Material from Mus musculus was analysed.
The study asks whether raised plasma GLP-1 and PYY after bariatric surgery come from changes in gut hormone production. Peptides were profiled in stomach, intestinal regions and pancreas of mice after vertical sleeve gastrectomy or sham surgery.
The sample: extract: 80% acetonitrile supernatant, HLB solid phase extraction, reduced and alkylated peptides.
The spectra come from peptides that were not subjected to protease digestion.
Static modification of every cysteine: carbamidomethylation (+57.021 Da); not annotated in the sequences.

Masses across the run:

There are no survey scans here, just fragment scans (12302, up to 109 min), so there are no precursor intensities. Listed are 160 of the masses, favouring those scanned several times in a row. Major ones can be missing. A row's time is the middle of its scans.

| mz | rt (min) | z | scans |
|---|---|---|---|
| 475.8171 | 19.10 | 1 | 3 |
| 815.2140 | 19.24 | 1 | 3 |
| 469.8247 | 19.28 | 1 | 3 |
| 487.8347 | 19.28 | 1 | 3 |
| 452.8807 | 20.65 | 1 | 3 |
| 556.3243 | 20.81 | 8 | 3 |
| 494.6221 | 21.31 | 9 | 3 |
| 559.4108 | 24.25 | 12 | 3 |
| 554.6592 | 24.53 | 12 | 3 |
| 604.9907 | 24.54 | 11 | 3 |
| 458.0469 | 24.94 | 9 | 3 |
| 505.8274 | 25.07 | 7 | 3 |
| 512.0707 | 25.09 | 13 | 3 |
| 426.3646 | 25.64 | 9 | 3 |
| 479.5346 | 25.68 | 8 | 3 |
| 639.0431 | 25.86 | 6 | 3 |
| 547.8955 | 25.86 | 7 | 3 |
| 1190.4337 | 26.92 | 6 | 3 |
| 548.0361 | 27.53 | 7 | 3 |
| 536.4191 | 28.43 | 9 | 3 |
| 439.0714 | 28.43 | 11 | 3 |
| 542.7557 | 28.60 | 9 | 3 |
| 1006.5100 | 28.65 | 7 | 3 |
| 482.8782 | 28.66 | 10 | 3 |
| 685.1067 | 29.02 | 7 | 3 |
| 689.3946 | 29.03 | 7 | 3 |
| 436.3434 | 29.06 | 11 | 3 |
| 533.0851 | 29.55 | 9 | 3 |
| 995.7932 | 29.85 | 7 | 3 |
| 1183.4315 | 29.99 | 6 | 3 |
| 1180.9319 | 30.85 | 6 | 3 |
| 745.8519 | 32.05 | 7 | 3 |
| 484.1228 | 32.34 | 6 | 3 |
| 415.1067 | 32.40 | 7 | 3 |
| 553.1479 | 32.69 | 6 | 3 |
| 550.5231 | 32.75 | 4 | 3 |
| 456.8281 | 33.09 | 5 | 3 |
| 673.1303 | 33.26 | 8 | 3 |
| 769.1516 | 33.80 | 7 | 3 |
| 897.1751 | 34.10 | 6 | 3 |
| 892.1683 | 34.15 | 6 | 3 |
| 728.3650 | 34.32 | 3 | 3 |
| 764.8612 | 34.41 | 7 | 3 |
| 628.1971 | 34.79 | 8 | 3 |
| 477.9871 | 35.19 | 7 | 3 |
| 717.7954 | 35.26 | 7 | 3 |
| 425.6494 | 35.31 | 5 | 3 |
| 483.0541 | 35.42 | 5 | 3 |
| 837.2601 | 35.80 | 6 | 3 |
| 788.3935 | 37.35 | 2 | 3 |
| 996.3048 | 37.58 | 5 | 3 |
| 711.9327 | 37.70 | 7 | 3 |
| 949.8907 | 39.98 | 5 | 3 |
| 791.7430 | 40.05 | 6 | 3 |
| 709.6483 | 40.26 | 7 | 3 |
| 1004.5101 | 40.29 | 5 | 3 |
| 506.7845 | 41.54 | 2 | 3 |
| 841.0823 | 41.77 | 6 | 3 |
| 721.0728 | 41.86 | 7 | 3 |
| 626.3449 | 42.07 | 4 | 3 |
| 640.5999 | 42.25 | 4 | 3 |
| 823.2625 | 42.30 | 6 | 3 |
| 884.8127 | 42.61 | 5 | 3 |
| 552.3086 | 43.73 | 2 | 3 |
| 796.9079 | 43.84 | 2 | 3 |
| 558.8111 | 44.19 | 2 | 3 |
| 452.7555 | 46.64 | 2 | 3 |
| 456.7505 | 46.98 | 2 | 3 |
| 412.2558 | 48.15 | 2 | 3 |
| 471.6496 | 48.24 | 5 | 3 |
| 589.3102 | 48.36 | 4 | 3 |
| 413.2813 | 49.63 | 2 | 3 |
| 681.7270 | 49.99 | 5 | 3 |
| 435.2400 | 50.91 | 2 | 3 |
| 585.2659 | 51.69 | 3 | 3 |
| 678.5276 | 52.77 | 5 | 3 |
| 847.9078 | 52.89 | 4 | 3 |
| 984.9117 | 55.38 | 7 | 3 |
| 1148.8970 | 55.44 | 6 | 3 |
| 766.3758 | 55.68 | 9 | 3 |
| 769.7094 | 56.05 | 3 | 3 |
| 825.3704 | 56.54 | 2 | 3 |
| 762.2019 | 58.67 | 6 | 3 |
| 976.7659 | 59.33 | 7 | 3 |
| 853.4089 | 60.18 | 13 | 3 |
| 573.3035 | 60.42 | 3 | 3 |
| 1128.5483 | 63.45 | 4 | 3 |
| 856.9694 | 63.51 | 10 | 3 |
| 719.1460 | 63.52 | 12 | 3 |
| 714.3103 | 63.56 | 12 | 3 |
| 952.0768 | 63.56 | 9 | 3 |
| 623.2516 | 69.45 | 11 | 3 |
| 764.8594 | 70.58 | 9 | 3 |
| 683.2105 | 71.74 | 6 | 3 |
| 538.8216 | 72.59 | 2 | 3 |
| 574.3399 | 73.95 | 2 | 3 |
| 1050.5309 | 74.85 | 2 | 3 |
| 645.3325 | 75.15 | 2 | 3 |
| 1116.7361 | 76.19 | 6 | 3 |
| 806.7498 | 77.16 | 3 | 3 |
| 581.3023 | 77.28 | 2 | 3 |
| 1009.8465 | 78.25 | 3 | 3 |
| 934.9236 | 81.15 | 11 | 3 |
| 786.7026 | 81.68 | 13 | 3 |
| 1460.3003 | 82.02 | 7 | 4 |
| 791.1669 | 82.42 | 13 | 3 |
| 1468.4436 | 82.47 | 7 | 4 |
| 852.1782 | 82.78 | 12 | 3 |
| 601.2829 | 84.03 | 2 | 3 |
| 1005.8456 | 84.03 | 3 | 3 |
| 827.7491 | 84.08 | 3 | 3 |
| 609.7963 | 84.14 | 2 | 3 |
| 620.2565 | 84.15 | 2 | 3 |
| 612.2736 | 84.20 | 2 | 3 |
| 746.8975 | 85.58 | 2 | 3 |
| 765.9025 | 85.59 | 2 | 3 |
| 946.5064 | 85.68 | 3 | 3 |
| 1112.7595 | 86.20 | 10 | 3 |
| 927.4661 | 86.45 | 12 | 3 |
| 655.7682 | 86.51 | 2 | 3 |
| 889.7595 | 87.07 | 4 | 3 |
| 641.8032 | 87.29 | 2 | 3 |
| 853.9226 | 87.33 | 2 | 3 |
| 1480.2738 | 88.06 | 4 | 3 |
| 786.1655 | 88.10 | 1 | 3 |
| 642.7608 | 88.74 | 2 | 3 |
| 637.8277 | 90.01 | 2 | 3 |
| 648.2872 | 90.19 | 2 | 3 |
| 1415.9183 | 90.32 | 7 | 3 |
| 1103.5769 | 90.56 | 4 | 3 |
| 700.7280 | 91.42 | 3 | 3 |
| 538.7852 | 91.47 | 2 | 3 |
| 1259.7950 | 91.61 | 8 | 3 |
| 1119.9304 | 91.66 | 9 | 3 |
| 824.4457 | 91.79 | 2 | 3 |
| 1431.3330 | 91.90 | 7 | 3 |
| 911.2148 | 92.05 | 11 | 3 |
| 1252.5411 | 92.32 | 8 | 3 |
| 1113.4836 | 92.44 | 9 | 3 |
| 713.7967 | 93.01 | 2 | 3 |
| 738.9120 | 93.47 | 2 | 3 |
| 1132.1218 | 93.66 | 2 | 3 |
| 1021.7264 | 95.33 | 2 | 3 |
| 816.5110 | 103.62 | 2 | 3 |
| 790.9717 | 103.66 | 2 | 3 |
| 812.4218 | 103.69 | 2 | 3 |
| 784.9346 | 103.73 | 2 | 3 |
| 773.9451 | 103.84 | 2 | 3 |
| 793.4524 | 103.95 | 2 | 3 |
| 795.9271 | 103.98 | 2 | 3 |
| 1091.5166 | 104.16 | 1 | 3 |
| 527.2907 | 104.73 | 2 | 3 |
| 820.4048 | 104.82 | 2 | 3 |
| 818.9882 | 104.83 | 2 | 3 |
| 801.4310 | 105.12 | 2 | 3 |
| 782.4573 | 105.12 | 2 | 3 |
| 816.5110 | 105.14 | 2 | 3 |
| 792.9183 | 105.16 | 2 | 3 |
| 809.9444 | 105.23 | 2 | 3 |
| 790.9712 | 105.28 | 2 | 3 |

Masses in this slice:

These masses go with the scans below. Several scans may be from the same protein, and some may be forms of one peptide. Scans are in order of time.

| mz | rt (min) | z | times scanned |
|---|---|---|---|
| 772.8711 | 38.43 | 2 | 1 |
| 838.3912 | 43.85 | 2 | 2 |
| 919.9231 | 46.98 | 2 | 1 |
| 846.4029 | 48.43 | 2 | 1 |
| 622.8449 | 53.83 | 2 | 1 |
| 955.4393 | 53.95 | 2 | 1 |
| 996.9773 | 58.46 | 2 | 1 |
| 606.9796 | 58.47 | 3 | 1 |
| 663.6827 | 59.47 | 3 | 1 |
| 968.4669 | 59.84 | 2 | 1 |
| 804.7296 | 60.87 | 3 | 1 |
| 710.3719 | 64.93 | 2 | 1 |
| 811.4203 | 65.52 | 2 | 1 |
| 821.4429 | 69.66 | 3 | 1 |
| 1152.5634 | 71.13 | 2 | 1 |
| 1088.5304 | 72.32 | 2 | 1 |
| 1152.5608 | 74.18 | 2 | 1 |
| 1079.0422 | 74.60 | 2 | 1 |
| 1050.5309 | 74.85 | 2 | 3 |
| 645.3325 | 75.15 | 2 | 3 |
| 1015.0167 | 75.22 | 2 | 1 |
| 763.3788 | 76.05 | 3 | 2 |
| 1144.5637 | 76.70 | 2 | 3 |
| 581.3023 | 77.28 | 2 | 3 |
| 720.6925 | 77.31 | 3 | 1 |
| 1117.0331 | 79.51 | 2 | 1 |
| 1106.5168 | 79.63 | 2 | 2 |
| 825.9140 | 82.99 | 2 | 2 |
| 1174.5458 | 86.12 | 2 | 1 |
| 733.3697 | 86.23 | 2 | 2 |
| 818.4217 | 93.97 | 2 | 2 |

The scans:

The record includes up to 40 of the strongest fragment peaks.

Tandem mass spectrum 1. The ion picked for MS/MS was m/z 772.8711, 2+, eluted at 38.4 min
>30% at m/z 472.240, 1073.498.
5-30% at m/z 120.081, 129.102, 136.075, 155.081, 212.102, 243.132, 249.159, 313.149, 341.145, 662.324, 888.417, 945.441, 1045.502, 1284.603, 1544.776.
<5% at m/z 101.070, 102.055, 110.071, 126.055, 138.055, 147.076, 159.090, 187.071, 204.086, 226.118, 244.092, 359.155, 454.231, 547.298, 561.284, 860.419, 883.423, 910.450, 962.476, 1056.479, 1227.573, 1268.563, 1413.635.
Fragment annotation:
  472.24 y5
  883.42 y9
  547.30 b4
  662.32 b5
  888.42 b7
  945.44 b8
  1073.50 b9
  1227.57 b11
  1284.60 b12
  1413.64 b13
  243.13 y2-H2O
  454.23 y5-H2O
  1056.48 b9-NH3
  249.16 a2
  860.42 a7
  1045.50 a9
  155.08 PG internal
  187.07 EG internal
  212.10 PGG internal
  226.12 QP internal
  244.09 GGE internal
  341.15 PGGE internal
  101.07 imm. Q
  102.06 imm. E
  136.08 imm. Y
Ranking: {"YLNRDPEGQPGGEL": "99%"}

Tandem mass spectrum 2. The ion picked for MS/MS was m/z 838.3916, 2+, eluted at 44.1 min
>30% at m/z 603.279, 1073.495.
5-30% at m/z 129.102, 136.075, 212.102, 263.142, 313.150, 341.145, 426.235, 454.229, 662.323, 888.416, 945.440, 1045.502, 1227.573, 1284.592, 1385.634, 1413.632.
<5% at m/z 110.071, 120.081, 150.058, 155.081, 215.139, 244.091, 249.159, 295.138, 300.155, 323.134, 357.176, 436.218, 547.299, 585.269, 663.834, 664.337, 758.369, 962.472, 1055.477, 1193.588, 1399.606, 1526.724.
Against scan 1, this peptide measures about 131.04 Da heavier. Recurring here: scan 1's b4, b5, b7, b8, b9, b11, b12 and b13. Shifted by that mass: scan 1's y5 to 603.28 (y6 here).
Fragment annotation:
  150.06 y1
  263.14 y2
  603.28 y6
  547.30 b4
  662.32 b5
  888.42 b7
  945.44 b8
  1073.50 b9
  1227.57 b11
  1284.59 b12
  1413.63 b13
  1526.72 b14
  585.27 y6-H2O
  249.16 a2
  1045.50 a9
  1385.63 a13
  155.08 PG internal
  212.10 PGG internal
  244.09 GGE internal
  300.16 GEL internal
  341.15 PGGE internal
  357.18 GGEL internal
  454.23 PGGEL internal
  136.08 imm. Y
Ranking: {"YLNRDPEGQPGGELM": "99%"}

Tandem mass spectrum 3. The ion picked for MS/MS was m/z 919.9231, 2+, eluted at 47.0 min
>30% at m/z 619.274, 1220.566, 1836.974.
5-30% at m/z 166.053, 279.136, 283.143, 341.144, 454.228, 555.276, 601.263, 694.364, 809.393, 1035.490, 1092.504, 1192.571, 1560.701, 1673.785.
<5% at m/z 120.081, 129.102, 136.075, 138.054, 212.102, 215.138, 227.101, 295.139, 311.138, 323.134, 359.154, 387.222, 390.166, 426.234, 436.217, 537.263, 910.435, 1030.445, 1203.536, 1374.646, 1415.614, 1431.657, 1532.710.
Fragment annotation:
  166.05 y1
  279.14 y2
  619.27 y6
  1030.45 y10
  1415.61 y13
  311.14 b2
  694.36 b5
  809.39 b6
  1035.49 b8
  1092.50 b9
  1220.57 b10
  1374.65 b12
  1431.66 b13
  1560.70 b14
  1673.79 b15
  215.14 y2-CH4SO
  390.17 y3-H2O
  555.28 y6-CH4SO
  601.26 y6-H2O
  1203.54 b10-NH3
  283.14 a2
  1192.57 a10
  1532.71 a14
  212.10 PGG internal
  227.10 PE internal
  341.14 PGGE internal
  454.23 PGGEL internal
  120.08 imm. F
  136.08 imm. Y
Ranking: {"FYLNRDPEGQPGGELM(+15.99)": "99%"}

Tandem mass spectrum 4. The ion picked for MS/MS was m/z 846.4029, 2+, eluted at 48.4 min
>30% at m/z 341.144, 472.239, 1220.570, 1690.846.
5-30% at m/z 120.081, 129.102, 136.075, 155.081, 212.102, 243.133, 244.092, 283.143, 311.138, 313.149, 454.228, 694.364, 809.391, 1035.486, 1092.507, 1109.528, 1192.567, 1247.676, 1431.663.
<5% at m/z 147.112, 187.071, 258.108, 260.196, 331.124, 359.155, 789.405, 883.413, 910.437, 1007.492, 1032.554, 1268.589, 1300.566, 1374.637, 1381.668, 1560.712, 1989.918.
Relative to scan 1, this peptide measures about 147.06 Da heavier. Recurring here: that scan's y5 and y9. Moved by the same mass: scan 1's b4 to 694.36 (b5 here), b5 to 809.39 (b6 here), b7 to 1035.49 (b8 here), b8 to 1092.51 (b9 here), b9 to 1220.57 (b10 here).
Fragment annotation:
  472.24 y5
  883.41 y9
  1268.59 y12
  1381.67 y13
  311.14 b2
  694.36 b5
  809.39 b6
  1035.49 b8
  1092.51 b9
  1220.57 b10
  1374.64 b12
  1431.66 b13
  1560.71 b14
  243.13 y2-H2O
  454.23 y5-H2O
  283.14 a2
  1007.49 a8
  1192.57 a10
  155.08 PG internal
  187.07 EG internal
  212.10 PGG internal
  244.09 GGE internal
  341.14 PGGE internal
  120.08 imm. F
  136.08 imm. Y
Ranking: {"FYLNRDPEGQPGGEL": "99%"}

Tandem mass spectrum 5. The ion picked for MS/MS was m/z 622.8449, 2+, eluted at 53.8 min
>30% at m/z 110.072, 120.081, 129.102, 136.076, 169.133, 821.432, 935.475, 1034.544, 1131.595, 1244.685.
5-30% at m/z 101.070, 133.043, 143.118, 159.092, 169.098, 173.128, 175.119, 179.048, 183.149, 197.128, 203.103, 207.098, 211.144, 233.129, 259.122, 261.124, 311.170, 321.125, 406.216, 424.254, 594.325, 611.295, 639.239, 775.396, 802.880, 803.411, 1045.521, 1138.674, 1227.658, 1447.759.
Fragment annotation:
  175.12 y1
  611.30 y4
  821.43 y6
  935.48 y7
  1034.54 y8
  1131.60 y9
  211.14 b2
  424.25 b4
  183.15 a2
  1244.69 p
  169.13 PV-CO internal
  197.13 PV internal
  311.17 PVN internal
  133.04 imm. C(cam)
  136.08 imm. Y
Ranking: {"IPVNPLCIYR": "99%"}

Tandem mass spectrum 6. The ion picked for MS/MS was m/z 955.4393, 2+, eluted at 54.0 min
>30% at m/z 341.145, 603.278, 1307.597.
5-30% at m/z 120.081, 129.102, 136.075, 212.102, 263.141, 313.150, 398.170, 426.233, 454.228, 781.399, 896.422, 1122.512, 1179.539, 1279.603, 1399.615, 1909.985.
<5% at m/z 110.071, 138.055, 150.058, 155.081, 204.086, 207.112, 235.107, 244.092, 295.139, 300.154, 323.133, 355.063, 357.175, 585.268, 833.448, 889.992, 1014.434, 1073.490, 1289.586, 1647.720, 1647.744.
Against scan 2, the neutral mass is about 234.10 Da heavier. Recurring here: that scan's y1, y2 and y6. Moved by the same mass: scan 2's b4 to 781.40 (b6 here), b5 to 896.42 (b7 here), b7 to 1122.51 (b9 here), b8 to 1179.54 (b10 here), b9 to 1307.60 (b11 here).
Fragment annotation:
  150.06 y1
  263.14 y2
  603.28 y6
  1399.62 y13
  235.11 b2
  398.17 b3
  781.40 b6
  896.42 b7
  1122.51 b9
  1179.54 b10
  1307.60 b11
  1647.74 b15
  585.27 y6-H2O
  1289.59 b11-H2O
  207.11 a2
  1279.60 a11
  155.08 PG internal
  212.10 PGG internal
  244.09 GGE internal
  300.15 GEL internal
  341.15 PGGE internal
  357.18 GGEL internal
  454.23 PGGEL internal
  120.08 imm. F
  136.08 imm. Y
Ranking: {"SFYLNRDPEGQPGGELM": "99%"}

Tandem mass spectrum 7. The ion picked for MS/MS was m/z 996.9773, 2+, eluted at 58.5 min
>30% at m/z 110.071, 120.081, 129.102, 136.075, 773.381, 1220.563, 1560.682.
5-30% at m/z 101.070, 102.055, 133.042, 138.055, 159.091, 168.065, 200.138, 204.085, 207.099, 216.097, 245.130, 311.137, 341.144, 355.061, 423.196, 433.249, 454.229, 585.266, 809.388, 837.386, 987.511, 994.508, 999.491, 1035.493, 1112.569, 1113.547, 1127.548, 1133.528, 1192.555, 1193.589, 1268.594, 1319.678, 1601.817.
Against scan 4, this peptide measures about 301.15 Da heavier. Shared peaks include that scan's b2, b6, b8, b10 and b14. Moved by the same mass: scan 4's y5 to 773.38 (y8 here).
Fragment annotation:
  433.25 y4
  773.38 y8
  311.14 b2
  809.39 b6
  1035.49 b8
  1220.56 b10
  1560.68 b14
  837.39 b15^2
  245.13 LM internal
  341.14 PGGE internal
  454.23 PGGEL internal
  585.27 PGGELM internal
  101.07 imm. Q
  102.06 imm. E
  120.08 imm. F
  136.08 imm. Y
Ranking: {"FYLNRDPEGQPGGELMLG": "90%"}

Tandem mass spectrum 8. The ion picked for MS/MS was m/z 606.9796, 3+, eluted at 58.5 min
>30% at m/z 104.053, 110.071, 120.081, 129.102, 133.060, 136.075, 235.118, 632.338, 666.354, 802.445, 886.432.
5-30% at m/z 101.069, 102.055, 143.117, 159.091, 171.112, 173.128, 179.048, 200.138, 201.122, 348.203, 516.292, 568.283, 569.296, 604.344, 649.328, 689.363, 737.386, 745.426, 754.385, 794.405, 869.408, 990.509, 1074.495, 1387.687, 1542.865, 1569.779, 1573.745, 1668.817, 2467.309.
Fragment annotation:
  133.06 y1
  569.30 y5
  666.35 y6
  886.43 y8
  1074.50 y10
  200.14 b2
  632.34 b6
  745.43 b7
  802.45 b8
  990.51 b10
  1387.69 b13
  794.41 b15^2
  649.33 y6-NH3
  869.41 y8-NH3
  568.28 b11-H2O^2
  1569.78 b15-H2O
  604.34 a6
  143.12 GI-CO internal
  171.11 GI internal
  173.13 IS-CO internal
  201.12 IS internal
  235.12 PH internal
  348.20 PHI internal
  104.05 imm. M
  110.07 imm. H
  120.08 imm. F
  136.08 imm. Y
Ranking: {"AKFDGILGMGYPHISVN": "99%"}

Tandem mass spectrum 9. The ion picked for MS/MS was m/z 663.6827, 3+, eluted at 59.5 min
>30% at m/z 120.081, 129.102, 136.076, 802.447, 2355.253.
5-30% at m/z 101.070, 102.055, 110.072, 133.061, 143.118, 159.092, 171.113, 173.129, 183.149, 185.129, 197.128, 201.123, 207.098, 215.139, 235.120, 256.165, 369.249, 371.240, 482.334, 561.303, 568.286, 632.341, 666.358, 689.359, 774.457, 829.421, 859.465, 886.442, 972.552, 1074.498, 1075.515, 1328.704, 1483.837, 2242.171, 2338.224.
Compared with scan 8, this peptide measures about 170.11 Da heavier. The peaks in common include that scan's y1, y6, y8 and y10. Shifted by that mass: scan 8's b6 to 802.45 (b8 here), b8 to 972.55 (b10 here).
Fragment annotation:
  133.06 y1
  666.36 y6
  829.42 y7
  886.44 y8
  1074.50 y10
  171.11 b2
  632.34 b6
  689.36 b7
  802.45 b8
  972.55 b10
  143.12 a2
  110.07 imm. H
  120.08 imm. F
  136.08 imm. Y
Ranking: {"VAAKFDGILGMGYPHISVN": "99%"}

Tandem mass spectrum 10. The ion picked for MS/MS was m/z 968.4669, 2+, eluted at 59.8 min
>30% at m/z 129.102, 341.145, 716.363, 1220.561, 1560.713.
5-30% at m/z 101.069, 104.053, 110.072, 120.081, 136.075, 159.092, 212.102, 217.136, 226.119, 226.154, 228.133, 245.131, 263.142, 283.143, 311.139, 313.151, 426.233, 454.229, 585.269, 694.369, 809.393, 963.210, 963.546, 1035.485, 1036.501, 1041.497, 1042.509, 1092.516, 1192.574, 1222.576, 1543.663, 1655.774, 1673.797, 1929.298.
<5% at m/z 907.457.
Relative to scan 7, this peptide measures about 57.02 Da lighter. The peaks in common include that scan's b2, b6, b8, b10 and b14. Moved by the same mass: scan 7's y8 to 716.36 (y7 here).
Fragment annotation:
  263.14 y2
  716.36 y7
  311.14 b2
  694.37 b5
  809.39 b6
  1035.49 b8
  1092.52 b9
  1220.56 b10
  1560.71 b14
  1673.80 b15
  245.13 y2-H2O
  1543.66 b14-NH3
  1655.77 b15-H2O
  283.14 a2
  1192.57 a10
  212.10 PGG internal
  226.12 QP internal
  228.13 LN internal
  341.15 PGGE internal
  454.23 PGGEL internal
  585.27 PGGELM internal
  101.07 imm. Q
  104.05 imm. M
  120.08 imm. F
  136.08 imm. Y
Ranking: {"FYLNRDPEGQPGGELML": "99%"}

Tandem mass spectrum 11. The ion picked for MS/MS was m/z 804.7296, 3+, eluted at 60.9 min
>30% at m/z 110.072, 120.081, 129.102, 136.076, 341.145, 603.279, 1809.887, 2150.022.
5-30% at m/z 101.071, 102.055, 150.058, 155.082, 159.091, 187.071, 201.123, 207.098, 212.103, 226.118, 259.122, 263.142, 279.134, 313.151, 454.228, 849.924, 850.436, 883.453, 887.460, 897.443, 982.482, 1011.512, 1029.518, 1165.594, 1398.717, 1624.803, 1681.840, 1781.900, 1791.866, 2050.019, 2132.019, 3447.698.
Compared with scan 6, the neutral mass is about 502.30 Da heavier. Recurring here: scan 6's y1, y2 and y6. Moved by the same mass: that scan's b7 to 1398.72 (b11 here), b9 to 1624.80 (b13 here), b10 to 1681.84 (b14 here), b11 to 1809.89 (b15 here), b15 to 2150.02 (b19 here).
Fragment annotation:
  150.06 y1
  263.14 y2
  603.28 y6
  1398.72 b11
  1624.80 b13
  1681.84 b14
  1809.89 b15
  982.48 b17^2
  2150.02 b19
  226.12 b2-NH3
  1791.87 b15-H2O
  2132.02 b19-H2O
  1781.90 a15
  155.08 PG internal
  187.07 EG internal
  212.10 PGG internal
  341.15 PGGE internal
  454.23 PGGEL internal
  101.07 imm. Q
  102.06 imm. E
  120.08 imm. F
  136.08 imm. Y
Ranking: {"KNIFSFYLNRDPEGQPGGELM": "90%"}

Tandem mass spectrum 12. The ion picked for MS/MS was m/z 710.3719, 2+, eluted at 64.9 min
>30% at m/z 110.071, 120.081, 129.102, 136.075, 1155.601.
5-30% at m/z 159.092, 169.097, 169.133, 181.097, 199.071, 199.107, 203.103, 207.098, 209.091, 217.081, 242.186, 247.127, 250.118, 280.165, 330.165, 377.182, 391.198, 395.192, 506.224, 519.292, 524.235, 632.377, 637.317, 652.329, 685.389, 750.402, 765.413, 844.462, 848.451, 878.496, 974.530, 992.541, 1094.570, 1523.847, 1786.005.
Fragment annotation:
  247.13 y2
  524.24 y4
  652.33 y5
  765.41 y6
  878.50 y7
  1094.57 y9
  506.22 y4-H2O
  209.09 b2-H2O
  395.19 b4-H2O
  637.32 b6-H2O
  750.40 b7-H2O
  992.54 b9-H2O
  1155.60 b10-H2O
  199.11 a2
  199.07 SE-H2O internal
  217.08 SE internal
  242.19 LK internal
  330.17 SEL internal
  391.20 NYL internal
  519.29 LKNY internal
  136.08 imm. Y
Ranking: {"EPVSELLKNYLD": "99%"}

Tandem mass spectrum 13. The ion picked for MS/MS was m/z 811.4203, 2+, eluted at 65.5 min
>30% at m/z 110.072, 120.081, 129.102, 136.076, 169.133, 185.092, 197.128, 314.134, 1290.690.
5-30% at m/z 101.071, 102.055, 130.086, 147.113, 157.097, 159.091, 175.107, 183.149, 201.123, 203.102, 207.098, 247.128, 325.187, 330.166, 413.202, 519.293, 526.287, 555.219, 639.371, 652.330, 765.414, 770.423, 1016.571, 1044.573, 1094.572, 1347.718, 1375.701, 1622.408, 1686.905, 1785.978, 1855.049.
Against scan 12, the neutral mass is about 202.10 Da heavier. Shared peaks include scan 12's y2, y5, y6 and y9.
Fragment annotation:
  247.13 y2
  652.33 y5
  765.41 y6
  1094.57 y9
  1290.69 y11
  203.10 b2
  1375.70 b12
  185.09 b2-H2O
  314.13 b3-H2O
  175.11 a2
  1347.72 a12
  330.17 SEL internal
  413.20 EPVS internal
  519.29 LKNY internal
  526.29 PVSEL internal
  639.37 PVSELL internal
  102.06 imm. E
  136.08 imm. Y
Ranking: {"TTEPVSELLKNYLD": "90%"}

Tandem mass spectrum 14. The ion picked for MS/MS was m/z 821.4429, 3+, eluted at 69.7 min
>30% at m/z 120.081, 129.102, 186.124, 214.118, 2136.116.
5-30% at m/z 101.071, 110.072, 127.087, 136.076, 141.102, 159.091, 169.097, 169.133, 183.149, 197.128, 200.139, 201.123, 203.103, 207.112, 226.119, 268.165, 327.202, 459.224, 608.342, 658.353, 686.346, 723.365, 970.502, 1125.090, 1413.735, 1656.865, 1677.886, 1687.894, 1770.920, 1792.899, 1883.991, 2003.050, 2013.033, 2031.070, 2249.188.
Fragment annotation:
  608.34 y5
  723.37 y6
  1677.89 y14
  1792.90 y15
  970.50 y16^2
  2136.12 y18
  2249.19 y19
  1125.09 y19^2
  214.12 b2
  327.20 b3
  186.12 a2
  169.13 PV-CO internal
  197.13 PV internal
  459.22 PVFD internal
  686.35 PVFDNL internal
  101.07 imm. Q
  120.08 imm. F
Ranking: {"NVLPVFDNLMQQKLVDKNIFS": "90%"}

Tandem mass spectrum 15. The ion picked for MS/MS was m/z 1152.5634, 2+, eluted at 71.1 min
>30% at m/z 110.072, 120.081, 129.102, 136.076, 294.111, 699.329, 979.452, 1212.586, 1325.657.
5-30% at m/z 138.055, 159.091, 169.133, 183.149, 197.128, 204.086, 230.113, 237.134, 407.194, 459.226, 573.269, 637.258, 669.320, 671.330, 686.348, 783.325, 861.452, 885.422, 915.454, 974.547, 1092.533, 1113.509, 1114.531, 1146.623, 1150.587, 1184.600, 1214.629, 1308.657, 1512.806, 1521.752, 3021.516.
Fragment annotation:
  294.11 y2
  407.19 y3
  783.33 y6
  979.45 y8
  1092.53 y9
  699.33 b6
  885.42 b8
  1113.51 b10
  1212.59 b11
  1325.66 b12
  230.11 y2-CH4SO
  915.45 y8-CH4SO
  671.33 a6
  169.13 PV-CO internal
  197.13 PV internal
  573.27 PVFDN internal
  686.35 PVFDNL internal
  110.07 imm. H
  120.08 imm. F
  136.08 imm. Y
Ranking: {"MGYPHISVNNVLPVFDNLM(+15.99)Q": "90%"}

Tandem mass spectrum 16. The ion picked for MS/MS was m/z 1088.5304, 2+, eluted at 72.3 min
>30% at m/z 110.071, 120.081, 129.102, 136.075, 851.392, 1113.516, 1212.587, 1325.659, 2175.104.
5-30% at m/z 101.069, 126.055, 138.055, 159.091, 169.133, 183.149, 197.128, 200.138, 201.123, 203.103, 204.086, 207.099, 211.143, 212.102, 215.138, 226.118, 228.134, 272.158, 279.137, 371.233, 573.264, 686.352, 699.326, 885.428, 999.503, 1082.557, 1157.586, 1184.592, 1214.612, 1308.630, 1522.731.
Against scan 15, this peptide measures about 128.07 Da lighter. Recurring here: that scan's b6, b8, b10, b11 and b12. Moved by the same mass: scan 15's y3 to 279.14 (y2 here), y8 to 851.39 (y7 here).
Fragment annotation:
  279.14 y2
  851.39 y7
  699.33 b6
  885.43 b8
  1113.52 b10
  1212.59 b11
  1325.66 b12
  215.14 y2-CH4SO
  1308.63 b12-NH3
  1184.59 a11
  573.26 PVFDN internal
  686.35 PVFDNL internal
  110.07 imm. H
  120.08 imm. F
  136.08 imm. Y
Ranking: {"MGYPHISVNNVLPVFDNLM(+15.99)": "90%"}

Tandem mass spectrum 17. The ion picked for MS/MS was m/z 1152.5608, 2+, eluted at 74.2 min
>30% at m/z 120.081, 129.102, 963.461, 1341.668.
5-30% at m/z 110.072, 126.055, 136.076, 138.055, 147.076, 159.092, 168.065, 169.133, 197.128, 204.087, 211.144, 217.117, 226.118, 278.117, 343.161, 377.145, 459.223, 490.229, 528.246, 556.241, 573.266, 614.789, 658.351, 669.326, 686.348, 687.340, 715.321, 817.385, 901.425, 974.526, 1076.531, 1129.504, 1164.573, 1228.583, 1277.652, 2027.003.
Fragment annotation:
  147.08 y1
  278.12 y2
  963.46 y8
  1076.53 y9
  715.32 b6
  901.43 b8
  1129.50 b10
  1228.58 b11
  614.79 b11^2
  1341.67 b12
  2027.00 b18
  1164.57 b11-CH4SO
  169.13 PV-CO internal
  197.13 PV internal
  211.14 LP internal
  343.16 DNL internal
  377.15 FDN internal
  459.22 PVFD internal
  490.23 FDNL internal
  573.27 PVFDN internal
  686.35 PVFDNL internal
  110.07 imm. H
  120.08 imm. F
  136.08 imm. Y
Ranking: {"M(+15.99)GYPHISVNNVLPVFDNLMQ": "85%", "another sequence or form": "15%"}

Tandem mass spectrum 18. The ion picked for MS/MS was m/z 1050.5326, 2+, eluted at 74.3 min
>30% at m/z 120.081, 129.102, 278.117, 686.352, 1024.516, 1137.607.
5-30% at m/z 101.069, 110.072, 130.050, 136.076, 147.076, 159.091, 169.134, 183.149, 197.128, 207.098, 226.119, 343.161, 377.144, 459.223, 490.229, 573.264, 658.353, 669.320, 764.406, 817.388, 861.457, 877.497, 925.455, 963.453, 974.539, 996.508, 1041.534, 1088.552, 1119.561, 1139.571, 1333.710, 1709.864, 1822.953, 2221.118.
Compared with scan 17, this peptide measures about 204.06 Da lighter. The peaks in common include that scan's y1, y2 and y8. Shifted by that mass: scan 17's b10 to 925.46 (b8 here), b11 to 1024.52 (b9 here), b12 to 1137.61 (b10 here), b18 to 1822.95 (b16 here).
Fragment annotation:
  147.08 y1
  278.12 y2
  963.45 y8
  925.46 b8
  1024.52 b9
  1137.61 b10
  1333.71 b12
  1709.86 b15
  1822.95 b16
  130.05 y1-NH3
  658.35 b12-H2O^2
  1041.53 p-H2O^2
  169.13 PV-CO internal
  197.13 PV internal
  343.16 DNL internal
  377.14 FDN internal
  459.22 PVFD internal
  490.23 FDNL internal
  573.26 PVFDN internal
  686.35 PVFDNL internal
  101.07 imm. Q
  110.07 imm. H
  120.08 imm. F
  136.08 imm. Y
Ranking: {"YPHISVNNVLPVFDNLMQ": "90%"}

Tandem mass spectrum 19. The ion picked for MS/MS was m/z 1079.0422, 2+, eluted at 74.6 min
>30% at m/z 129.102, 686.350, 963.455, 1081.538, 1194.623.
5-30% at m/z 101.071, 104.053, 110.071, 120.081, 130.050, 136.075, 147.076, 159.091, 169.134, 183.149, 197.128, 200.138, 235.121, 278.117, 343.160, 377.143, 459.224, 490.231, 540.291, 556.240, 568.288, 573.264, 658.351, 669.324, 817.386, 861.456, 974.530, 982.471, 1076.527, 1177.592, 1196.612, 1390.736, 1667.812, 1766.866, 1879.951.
Against scan 18, this peptide measures about 57.02 Da heavier. Recurring here: scan 18's y1, y2 and y8. Moved by the same mass: scan 18's b8 to 982.47 (b9 here), b9 to 1081.54 (b10 here), b10 to 1194.62 (b11 here), b12 to 1390.74 (b13 here), b15 to 1766.87 (b16 here).
Fragment annotation:
  147.08 y1
  278.12 y2
  963.46 y8
  1076.53 y9
  568.29 b5
  982.47 b9
  1081.54 b10
  1194.62 b11
  1390.74 b13
  1766.87 b16
  1879.95 b17
  130.05 y1-NH3
  1177.59 b11-NH3
  540.29 a5
  169.13 PV-CO internal
  197.13 PV internal
  343.16 DNL internal
  377.14 FDN internal
  459.22 PVFD internal
  490.23 FDNL internal
  573.26 PVFDN internal
  686.35 PVFDNL internal
  101.07 imm. Q
  104.05 imm. M
  110.07 imm. H
  120.08 imm. F
  136.08 imm. Y
Ranking: {"GYPHISVNNVLPVFDNLMQ": "90%"}

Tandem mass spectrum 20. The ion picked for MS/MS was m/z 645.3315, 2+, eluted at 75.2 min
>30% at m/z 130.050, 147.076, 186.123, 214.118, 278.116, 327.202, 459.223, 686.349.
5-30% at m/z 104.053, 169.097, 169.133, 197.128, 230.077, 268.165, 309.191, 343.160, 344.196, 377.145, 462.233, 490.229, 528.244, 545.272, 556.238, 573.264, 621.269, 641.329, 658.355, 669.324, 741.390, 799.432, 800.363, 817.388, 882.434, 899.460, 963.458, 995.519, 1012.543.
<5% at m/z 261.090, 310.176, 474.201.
Relative to scan 18, the neutral mass is about 810.40 Da lighter. Shared peaks include scan 18's y1, y2 and y8. Moved by the same mass: that scan's b9 to 214.12 (b2 here), b10 to 327.20 (b3 here), b15 to 899.46 (b8 here), b16 to 1012.54 (b9 here).
Fragment annotation:
  147.08 y1
  278.12 y2
  963.46 y8
  214.12 b2
  327.20 b3
  899.46 b8
  1012.54 b9
  130.05 y1-NH3
  261.09 y2-NH3
  309.19 b3-H2O
  310.18 b3-NH3
  882.43 b8-NH3
  995.52 b9-NH3
  186.12 a2
  169.13 PV-CO internal
  197.13 PV internal
  230.08 DN internal
  343.16 DNL internal
  344.20 PVF internal
  377.15 FDN internal
  459.22 PVFD internal
  474.20 DNLM internal
  490.23 FDNL internal
  573.26 PVFDN internal
  686.35 PVFDNL internal
  104.05 imm. M
Ranking: {"NVLPVFDNLMQ": "99%"}

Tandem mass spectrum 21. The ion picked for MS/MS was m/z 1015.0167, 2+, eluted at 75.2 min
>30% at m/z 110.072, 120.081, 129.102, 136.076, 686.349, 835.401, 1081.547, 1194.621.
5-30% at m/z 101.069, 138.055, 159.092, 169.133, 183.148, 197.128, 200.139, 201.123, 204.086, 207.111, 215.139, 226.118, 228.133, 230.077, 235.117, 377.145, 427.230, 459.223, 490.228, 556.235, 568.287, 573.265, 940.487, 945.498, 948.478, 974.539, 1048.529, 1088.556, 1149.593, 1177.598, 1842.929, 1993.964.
Against scan 19, the neutral mass is about 128.05 Da lighter. Shared peaks include scan 19's b5, b10 and b11. Moved by the same mass: that scan's y8 to 835.40 (y7 here), y9 to 948.48 (y8 here).
Fragment annotation:
  835.40 y7
  948.48 y8
  568.29 b5
  1081.55 b10
  1194.62 b11
  940.49 b17^2
  1177.60 b11-NH3
  169.13 PV-CO internal
  197.13 PV internal
  200.14 NL-CO internal
  201.12 IS internal
  228.13 NL internal
  230.08 DN internal
  235.12 PH internal
  377.15 FDN internal
  427.23 VNNV internal
  459.22 PVFD internal
  490.23 FDNL internal
  573.27 PVFDN internal
  686.35 PVFDNL internal
  110.07 imm. H
  120.08 imm. F
  136.08 imm. Y
Ranking: {"GYPHISVNNVLPVFDNLM": "60%", "another sequence or form": "40%"}

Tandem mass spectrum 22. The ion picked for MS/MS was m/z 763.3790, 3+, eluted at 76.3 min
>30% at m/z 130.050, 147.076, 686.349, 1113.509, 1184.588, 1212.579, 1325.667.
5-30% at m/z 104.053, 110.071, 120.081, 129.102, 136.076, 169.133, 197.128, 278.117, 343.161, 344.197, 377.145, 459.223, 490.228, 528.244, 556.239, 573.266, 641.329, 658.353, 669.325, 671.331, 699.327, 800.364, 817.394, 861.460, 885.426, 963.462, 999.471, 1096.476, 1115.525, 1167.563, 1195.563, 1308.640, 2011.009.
Relative to scan 17, this peptide measures about 15.99 Da lighter. Shared peaks include that scan's y1, y2 and y8. Shifted by that mass: scan 17's b6 to 699.33, b8 to 885.43, b10 to 1113.51, b11 to 1212.58, b12 to 1325.67.
Fragment annotation:
  147.08 y1
  278.12 y2
  963.46 y8
  699.33 b6
  885.43 b8
  999.47 b9
  1113.51 b10
  1212.58 b11
  1325.67 b12
  2011.01 b18
  130.05 y1-NH3
  1096.48 b10-NH3
  1195.56 b11-NH3
  1308.64 b12-NH3
  671.33 a6
  1184.59 a11
  169.13 PV-CO internal
  197.13 PV internal
  343.16 DNL internal
  344.20 PVF internal
  377.15 FDN internal
  459.22 PVFD internal
  490.23 FDNL internal
  573.27 PVFDN internal
  686.35 PVFDNL internal
  104.05 imm. M
  110.07 imm. H
  120.08 imm. F
  136.08 imm. Y
Ranking: {"MGYPHISVNNVLPVFDNLMQ": "90%"}

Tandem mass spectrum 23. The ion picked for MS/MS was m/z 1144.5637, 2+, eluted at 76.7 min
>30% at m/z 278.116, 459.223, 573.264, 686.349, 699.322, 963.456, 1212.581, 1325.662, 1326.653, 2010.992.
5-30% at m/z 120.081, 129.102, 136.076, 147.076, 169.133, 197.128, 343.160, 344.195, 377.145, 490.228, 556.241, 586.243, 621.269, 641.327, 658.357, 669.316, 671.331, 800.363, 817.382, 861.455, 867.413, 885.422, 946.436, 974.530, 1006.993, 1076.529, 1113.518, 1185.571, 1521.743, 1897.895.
Same neutral mass as scan 22, in a different charge state and at about the same time. Recurring here: that scan's b8, b10, b11, b12, b18, y1, y2 and y8.
Fragment annotation:
  147.08 y1
  278.12 y2
  963.46 y8
  1076.53 y9
  586.24 b5
  699.32 b6
  885.42 b8
  1113.52 b10
  1212.58 b11
  1325.66 b12
  1897.90 b17
  2010.99 b18
  946.44 y8-NH3
  867.41 b8-H2O
  671.33 a6
  169.13 PV-CO internal
  197.13 PV internal
  343.16 DNL internal
  344.20 PVF internal
  377.15 FDN internal
  459.22 PVFD internal
  490.23 FDNL internal
  573.26 PVFDN internal
  686.35 PVFDNL internal
  120.08 imm. F
  136.08 imm. Y
Ranking: {"MGYPHISVNNVLPVFDNLMQ": "90%"}

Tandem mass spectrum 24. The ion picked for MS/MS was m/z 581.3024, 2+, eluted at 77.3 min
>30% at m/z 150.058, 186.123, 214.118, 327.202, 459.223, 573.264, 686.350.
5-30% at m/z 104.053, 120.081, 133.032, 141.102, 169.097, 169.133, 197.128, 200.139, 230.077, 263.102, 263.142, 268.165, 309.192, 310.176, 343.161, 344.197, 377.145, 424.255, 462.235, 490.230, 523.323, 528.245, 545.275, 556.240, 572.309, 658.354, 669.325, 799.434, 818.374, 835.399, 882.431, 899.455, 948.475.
Compared with scan 20, this peptide measures about 128.06 Da lighter. The peaks in common include scan 20's b2, b3 and b8. Shifted by that mass: scan 20's y2 to 150.06 (y1 here), y8 to 835.40 (y7 here).
Fragment annotation:
  150.06 y1
  263.14 y2
  835.40 y7
  948.48 y8
  214.12 b2
  327.20 b3
  424.26 b4
  523.32 b5
  899.46 b8
  818.37 y7-NH3
  309.19 b3-H2O
  310.18 b3-NH3
  882.43 b8-NH3
  186.12 a2
  169.13 PV-CO internal
  197.13 PV internal
  230.08 DN internal
  263.10 FD internal
  343.16 DNL internal
  344.20 PVF internal
  377.15 FDN internal
  459.22 PVFD internal
  490.23 FDNL internal
  573.26 PVFDN internal
  686.35 PVFDNL internal
  104.05 imm. M
  120.08 imm. F
Ranking: {"NVLPVFDNLM": "95%"}

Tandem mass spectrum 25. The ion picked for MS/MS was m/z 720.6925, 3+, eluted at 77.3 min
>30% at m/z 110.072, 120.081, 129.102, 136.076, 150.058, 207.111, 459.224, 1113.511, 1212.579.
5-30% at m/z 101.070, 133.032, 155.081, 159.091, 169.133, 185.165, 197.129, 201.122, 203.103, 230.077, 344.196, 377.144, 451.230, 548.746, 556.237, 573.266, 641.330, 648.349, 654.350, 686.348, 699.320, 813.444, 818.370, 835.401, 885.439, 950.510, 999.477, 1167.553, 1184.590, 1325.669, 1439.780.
Compared with scan 16, the neutral mass is about 15.99 Da lighter. Recurring here: scan 16's b6, b8, b10, b11 and b12. Shifted by that mass: scan 16's y7 to 835.40.
Fragment annotation:
  150.06 y1
  835.40 y7
  699.32 b6
  885.44 b8
  999.48 b9
  1113.51 b10
  1212.58 b11
  1325.67 b12
  818.37 y7-NH3
  548.75 b10-NH3^2
  1184.59 a11
  169.13 PV-CO internal
  197.13 PV internal
  201.12 IS internal
  230.08 DN internal
  344.20 PVF internal
  377.14 FDN internal
  459.22 PVFD internal
  573.27 PVFDN internal
  648.35 PHISVN internal
  686.35 PVFDNL internal
  110.07 imm. H
  120.08 imm. F
  136.08 imm. Y
Ranking: {"MGYPHISVNNVLPVFDNLM": "90%"}

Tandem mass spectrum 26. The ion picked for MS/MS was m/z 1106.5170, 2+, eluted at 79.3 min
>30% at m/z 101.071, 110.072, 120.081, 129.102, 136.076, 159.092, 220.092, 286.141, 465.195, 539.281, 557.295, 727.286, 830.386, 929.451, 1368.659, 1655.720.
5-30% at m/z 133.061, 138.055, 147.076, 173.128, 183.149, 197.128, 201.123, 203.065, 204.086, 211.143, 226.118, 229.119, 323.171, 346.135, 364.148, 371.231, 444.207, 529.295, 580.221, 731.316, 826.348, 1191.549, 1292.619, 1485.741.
Fragment annotation:
  133.06 y1
  220.09 y2
  364.15 y4
  465.20 y5
  580.22 y6
  727.29 y7
  826.35 y8
  1655.72 y15
  229.12 b2
  286.14 b3
  557.30 b6
  1485.74 b14
  203.07 y2-NH3
  346.14 y4-H2O
  539.28 b6-H2O
  1368.66 b13-H2O
  201.12 a2
  529.30 a6
  226.12 PQ internal
  323.17 PPQ internal
  731.32 PPQCFT internal
  101.07 imm. Q
  120.08 imm. F
Ranking: {"DIGIGTPPQCFTVVFDTGSSN": "99%"}

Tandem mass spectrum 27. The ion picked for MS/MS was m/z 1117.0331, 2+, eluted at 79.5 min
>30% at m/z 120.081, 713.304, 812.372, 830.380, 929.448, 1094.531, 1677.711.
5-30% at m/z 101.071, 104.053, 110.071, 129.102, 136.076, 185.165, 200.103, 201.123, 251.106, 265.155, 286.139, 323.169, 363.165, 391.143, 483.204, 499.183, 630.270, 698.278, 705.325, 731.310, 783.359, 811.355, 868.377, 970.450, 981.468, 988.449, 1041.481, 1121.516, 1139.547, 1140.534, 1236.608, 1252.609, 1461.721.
Fragment annotation:
  265.16 y2
  1094.53 y9
  1252.61 y11
  200.10 b2
  363.17 b3
  698.28 b6
  811.36 b7
  868.38 b8
  981.47 b9
  1139.55 b11
  1236.61 b12
  1461.72 b14
  1121.52 b11-H2O
  201.12 TV internal
  286.14 GDI internal
  323.17 PPQ internal
  483.20 PPQC internal
  499.18 YYGD internal
  630.27 PPQCF internal
  101.07 imm. Q
  120.08 imm. F
  136.08 imm. Y
Ranking: {"AQYYGDIGIGTPPQCFTVVF": "99%"}

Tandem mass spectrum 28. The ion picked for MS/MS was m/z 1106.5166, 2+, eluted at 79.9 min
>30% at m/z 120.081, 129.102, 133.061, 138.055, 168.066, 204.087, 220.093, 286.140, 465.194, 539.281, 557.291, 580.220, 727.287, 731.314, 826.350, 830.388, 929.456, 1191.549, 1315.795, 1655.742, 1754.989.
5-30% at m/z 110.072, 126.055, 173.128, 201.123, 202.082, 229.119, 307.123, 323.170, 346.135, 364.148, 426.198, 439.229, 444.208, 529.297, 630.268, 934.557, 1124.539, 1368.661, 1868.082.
Same precursor as scan 26. The peaks in common include that scan's y1, y2, y4, y5, y6, y7, y8 and y15.
Fragment annotation:
  133.06 y1
  220.09 y2
  307.12 y3
  364.15 y4
  465.19 y5
  580.22 y6
  727.29 y7
  826.35 y8
  1655.74 y15
  229.12 b2
  286.14 b3
  557.29 b6
  202.08 y2-H2O
  346.14 y4-H2O
  539.28 b6-H2O
  1368.66 b13-H2O
  201.12 a2
  529.30 a6
  323.17 PPQ internal
  630.27 PPQCF internal
  731.31 PPQCFT internal
  120.08 imm. F
Ranking: {"DIGIGTPPQCFTVVFDTGSSN": "99%"}

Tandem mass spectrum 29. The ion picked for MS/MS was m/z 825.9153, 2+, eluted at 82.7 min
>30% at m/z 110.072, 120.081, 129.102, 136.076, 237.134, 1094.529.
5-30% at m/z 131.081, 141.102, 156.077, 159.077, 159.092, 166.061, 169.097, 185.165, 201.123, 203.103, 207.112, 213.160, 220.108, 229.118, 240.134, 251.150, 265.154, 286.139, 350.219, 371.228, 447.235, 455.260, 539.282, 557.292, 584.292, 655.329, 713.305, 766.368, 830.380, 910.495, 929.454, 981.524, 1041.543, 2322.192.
Compared with scan 28, this peptide measures about 561.20 Da lighter. Shared peaks include scan 28's b2, b3 and b6. Moved by the same mass: scan 28's y8 to 265.15 (y2 here), y15 to 1094.53 (y9 here).
Fragment annotation:
  265.15 y2
  1094.53 y9
  229.12 b2
  286.14 b3
  557.29 b6
  539.28 b6-H2O
  201.12 a2
  120.08 imm. F
Ranking: {"DIGIGTPPQCFTVVF": "90%"}

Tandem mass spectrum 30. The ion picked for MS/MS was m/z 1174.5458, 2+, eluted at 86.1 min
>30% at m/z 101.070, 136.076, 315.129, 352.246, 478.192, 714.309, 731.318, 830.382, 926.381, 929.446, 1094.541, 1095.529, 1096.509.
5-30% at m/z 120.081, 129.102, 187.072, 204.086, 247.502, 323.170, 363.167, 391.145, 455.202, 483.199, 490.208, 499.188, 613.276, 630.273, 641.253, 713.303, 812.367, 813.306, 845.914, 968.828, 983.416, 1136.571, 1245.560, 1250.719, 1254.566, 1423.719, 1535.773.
Relative to scan 27, this peptide measures about 115.03 Da heavier. Recurring here: that scan's y9. Shifted by that mass: that scan's b2 to 315.13 (b3 here), b3 to 478.19 (b4 here), b6 to 813.31 (b7 here), b7 to 926.38 (b8 here), b8 to 983.42 (b9 here).
Fragment annotation:
  1094.54 y9
  1535.77 y14
  187.07 b2
  315.13 b3
  478.19 b4
  641.25 b5
  813.31 b7
  926.38 b8
  983.42 b9
  1096.51 b10
  1254.57 b12
  323.17 PPQ internal
  363.17 AQY internal
  483.20 PPQC internal
  630.27 PPQCF internal
  731.32 PPQCFT internal
  101.07 imm. Q
  120.08 imm. F
  136.08 imm. Y
Ranking: {"DAQYYGDIGIGTPPQCFTVVF": "90%"}

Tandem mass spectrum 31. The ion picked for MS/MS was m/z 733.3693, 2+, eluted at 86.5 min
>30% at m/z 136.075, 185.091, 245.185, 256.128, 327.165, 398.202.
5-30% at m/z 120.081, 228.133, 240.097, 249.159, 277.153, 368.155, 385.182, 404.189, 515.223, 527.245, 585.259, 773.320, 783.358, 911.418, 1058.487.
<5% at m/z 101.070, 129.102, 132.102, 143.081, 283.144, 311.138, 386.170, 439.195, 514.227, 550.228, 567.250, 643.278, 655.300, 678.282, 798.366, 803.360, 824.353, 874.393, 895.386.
Fragment annotation:
  132.10 y1
  245.19 y2
  185.09 b2
  256.13 b3
  327.17 b4
  398.20 b5
  527.25 b6
  655.30 b7
  783.36 b8
  911.42 b9
  1058.49 b10
  228.13 a3
  143.08 AA internal
  249.16 YL-CO internal
  277.15 YL internal
  283.14 FY-CO internal
  311.14 FY internal
  385.18 QQQ internal
  404.19 QQF internal
  439.20 QFY internal
  514.23 EQQQ internal
  567.25 QQFY internal
  101.07 imm. Q
  120.08 imm. F
  136.08 imm. Y
Ranking: {"(+42.01)-AAAAAEQQQFYLL": "99%"}

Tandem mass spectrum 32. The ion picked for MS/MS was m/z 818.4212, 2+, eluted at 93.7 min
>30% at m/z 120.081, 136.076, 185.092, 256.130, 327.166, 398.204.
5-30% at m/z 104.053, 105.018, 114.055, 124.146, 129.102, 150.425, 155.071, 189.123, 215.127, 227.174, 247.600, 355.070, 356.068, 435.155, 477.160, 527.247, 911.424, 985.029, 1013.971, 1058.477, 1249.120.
Against scan 31, this peptide measures about 170.10 Da heavier. The peaks in common include scan 31's b2, b3, b4, b5, b6 and b9.
Fragment annotation:
  189.12 y2
  114.06 b1
  185.09 b2
  256.13 b3
  327.17 b4
  398.20 b5
  527.25 b6
  911.42 b9
  227.17 LL internal
  120.08 imm. F
  136.08 imm. Y
Ranking: {"(+42.01)-AAAAAEQQQFYLLLG": "99%"}

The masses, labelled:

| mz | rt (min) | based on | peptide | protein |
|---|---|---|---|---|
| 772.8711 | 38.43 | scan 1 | YLNRDPEGQPGGEL | Ctsd |
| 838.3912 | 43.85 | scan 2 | YLNRDPEGQPGGELM | Ctsd |
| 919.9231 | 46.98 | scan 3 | FYLNRDPEGQPGGELM(+15.99) | Ctsd |
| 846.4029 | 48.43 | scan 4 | FYLNRDPEGQPGGEL | Ctsd |
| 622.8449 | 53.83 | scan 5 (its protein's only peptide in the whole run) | IPVNPLCIYR | Serpinc1 (rests on one peptide) |
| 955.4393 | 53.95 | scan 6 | SFYLNRDPEGQPGGELM | Ctsd |
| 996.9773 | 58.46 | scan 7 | FYLNRDPEGQPGGELMLG | Ctsd |
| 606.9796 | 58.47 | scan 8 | AKFDGILGMGYPHISVN | Ctsd |
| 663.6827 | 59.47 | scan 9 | VAAKFDGILGMGYPHISVN | Ctsd |
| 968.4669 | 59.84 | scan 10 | FYLNRDPEGQPGGELML | Ctsd |
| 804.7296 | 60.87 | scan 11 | KNIFSFYLNRDPEGQPGGELM | Ctsd |
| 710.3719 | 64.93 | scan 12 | EPVSELLKNYLD | Ctsd |
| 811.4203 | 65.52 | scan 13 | TTEPVSELLKNYLD | Ctsd |
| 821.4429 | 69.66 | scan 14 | NVLPVFDNLMQQKLVDKNIFS | Ctsd |
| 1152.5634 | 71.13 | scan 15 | MGYPHISVNNVLPVFDNLM(+15.99)Q | Ctsd |
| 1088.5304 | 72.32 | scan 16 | MGYPHISVNNVLPVFDNLM(+15.99) | Ctsd |
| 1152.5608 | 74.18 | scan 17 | M(+15.99)GYPHISVNNVLPVFDNLMQ | Ctsd |
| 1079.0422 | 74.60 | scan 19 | GYPHISVNNVLPVFDNLMQ | Ctsd |
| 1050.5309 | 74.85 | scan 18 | YPHISVNNVLPVFDNLMQ | Ctsd |
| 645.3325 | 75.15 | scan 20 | NVLPVFDNLMQ | Ctsd |
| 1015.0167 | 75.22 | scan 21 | GYPHISVNNVLPVFDNLM (uncertain) | Ctsd, if the peptide is right |
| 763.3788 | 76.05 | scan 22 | MGYPHISVNNVLPVFDNLMQ | Ctsd |
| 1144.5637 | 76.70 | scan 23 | MGYPHISVNNVLPVFDNLMQ | Ctsd |
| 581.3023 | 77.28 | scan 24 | NVLPVFDNLM | Ctsd |
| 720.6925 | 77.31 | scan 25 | MGYPHISVNNVLPVFDNLM | Ctsd |
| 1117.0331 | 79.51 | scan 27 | AQYYGDIGIGTPPQCFTVVF | Ctsd |
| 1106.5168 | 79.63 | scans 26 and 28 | DIGIGTPPQCFTVVFDTGSSN | Ctsd |
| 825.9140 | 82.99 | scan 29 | DIGIGTPPQCFTVVF | Ctsd |
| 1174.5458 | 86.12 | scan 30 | DAQYYGDIGIGTPPQCFTVVF | Ctsd |
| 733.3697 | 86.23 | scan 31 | (+42.01)-AAAAAEQQQFYLL | Ipo5 |
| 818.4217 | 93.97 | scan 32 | (+42.01)-AAAAAEQQQFYLLLG | Ipo5 |

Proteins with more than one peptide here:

- Scans 1, 2, 3, 4, 6, 7, 8, 9, 10, 11, 12, 13, 14, 15, 16, 17, 18, 19, 20, 22, 23, 24, 25, 26, 27, 28, 29 and 30: 23 peptides of Cathepsin D (Ctsd, P18242). These scans cover residues 63-102 and 189-246 of its 410 residues. Scan 21 may belong here too.
- Scans 31 and 32: 2 peptides of Importin-5 (Ipo5, Q8BKC5). These scans cover residues 2-16 of its 1097 residues.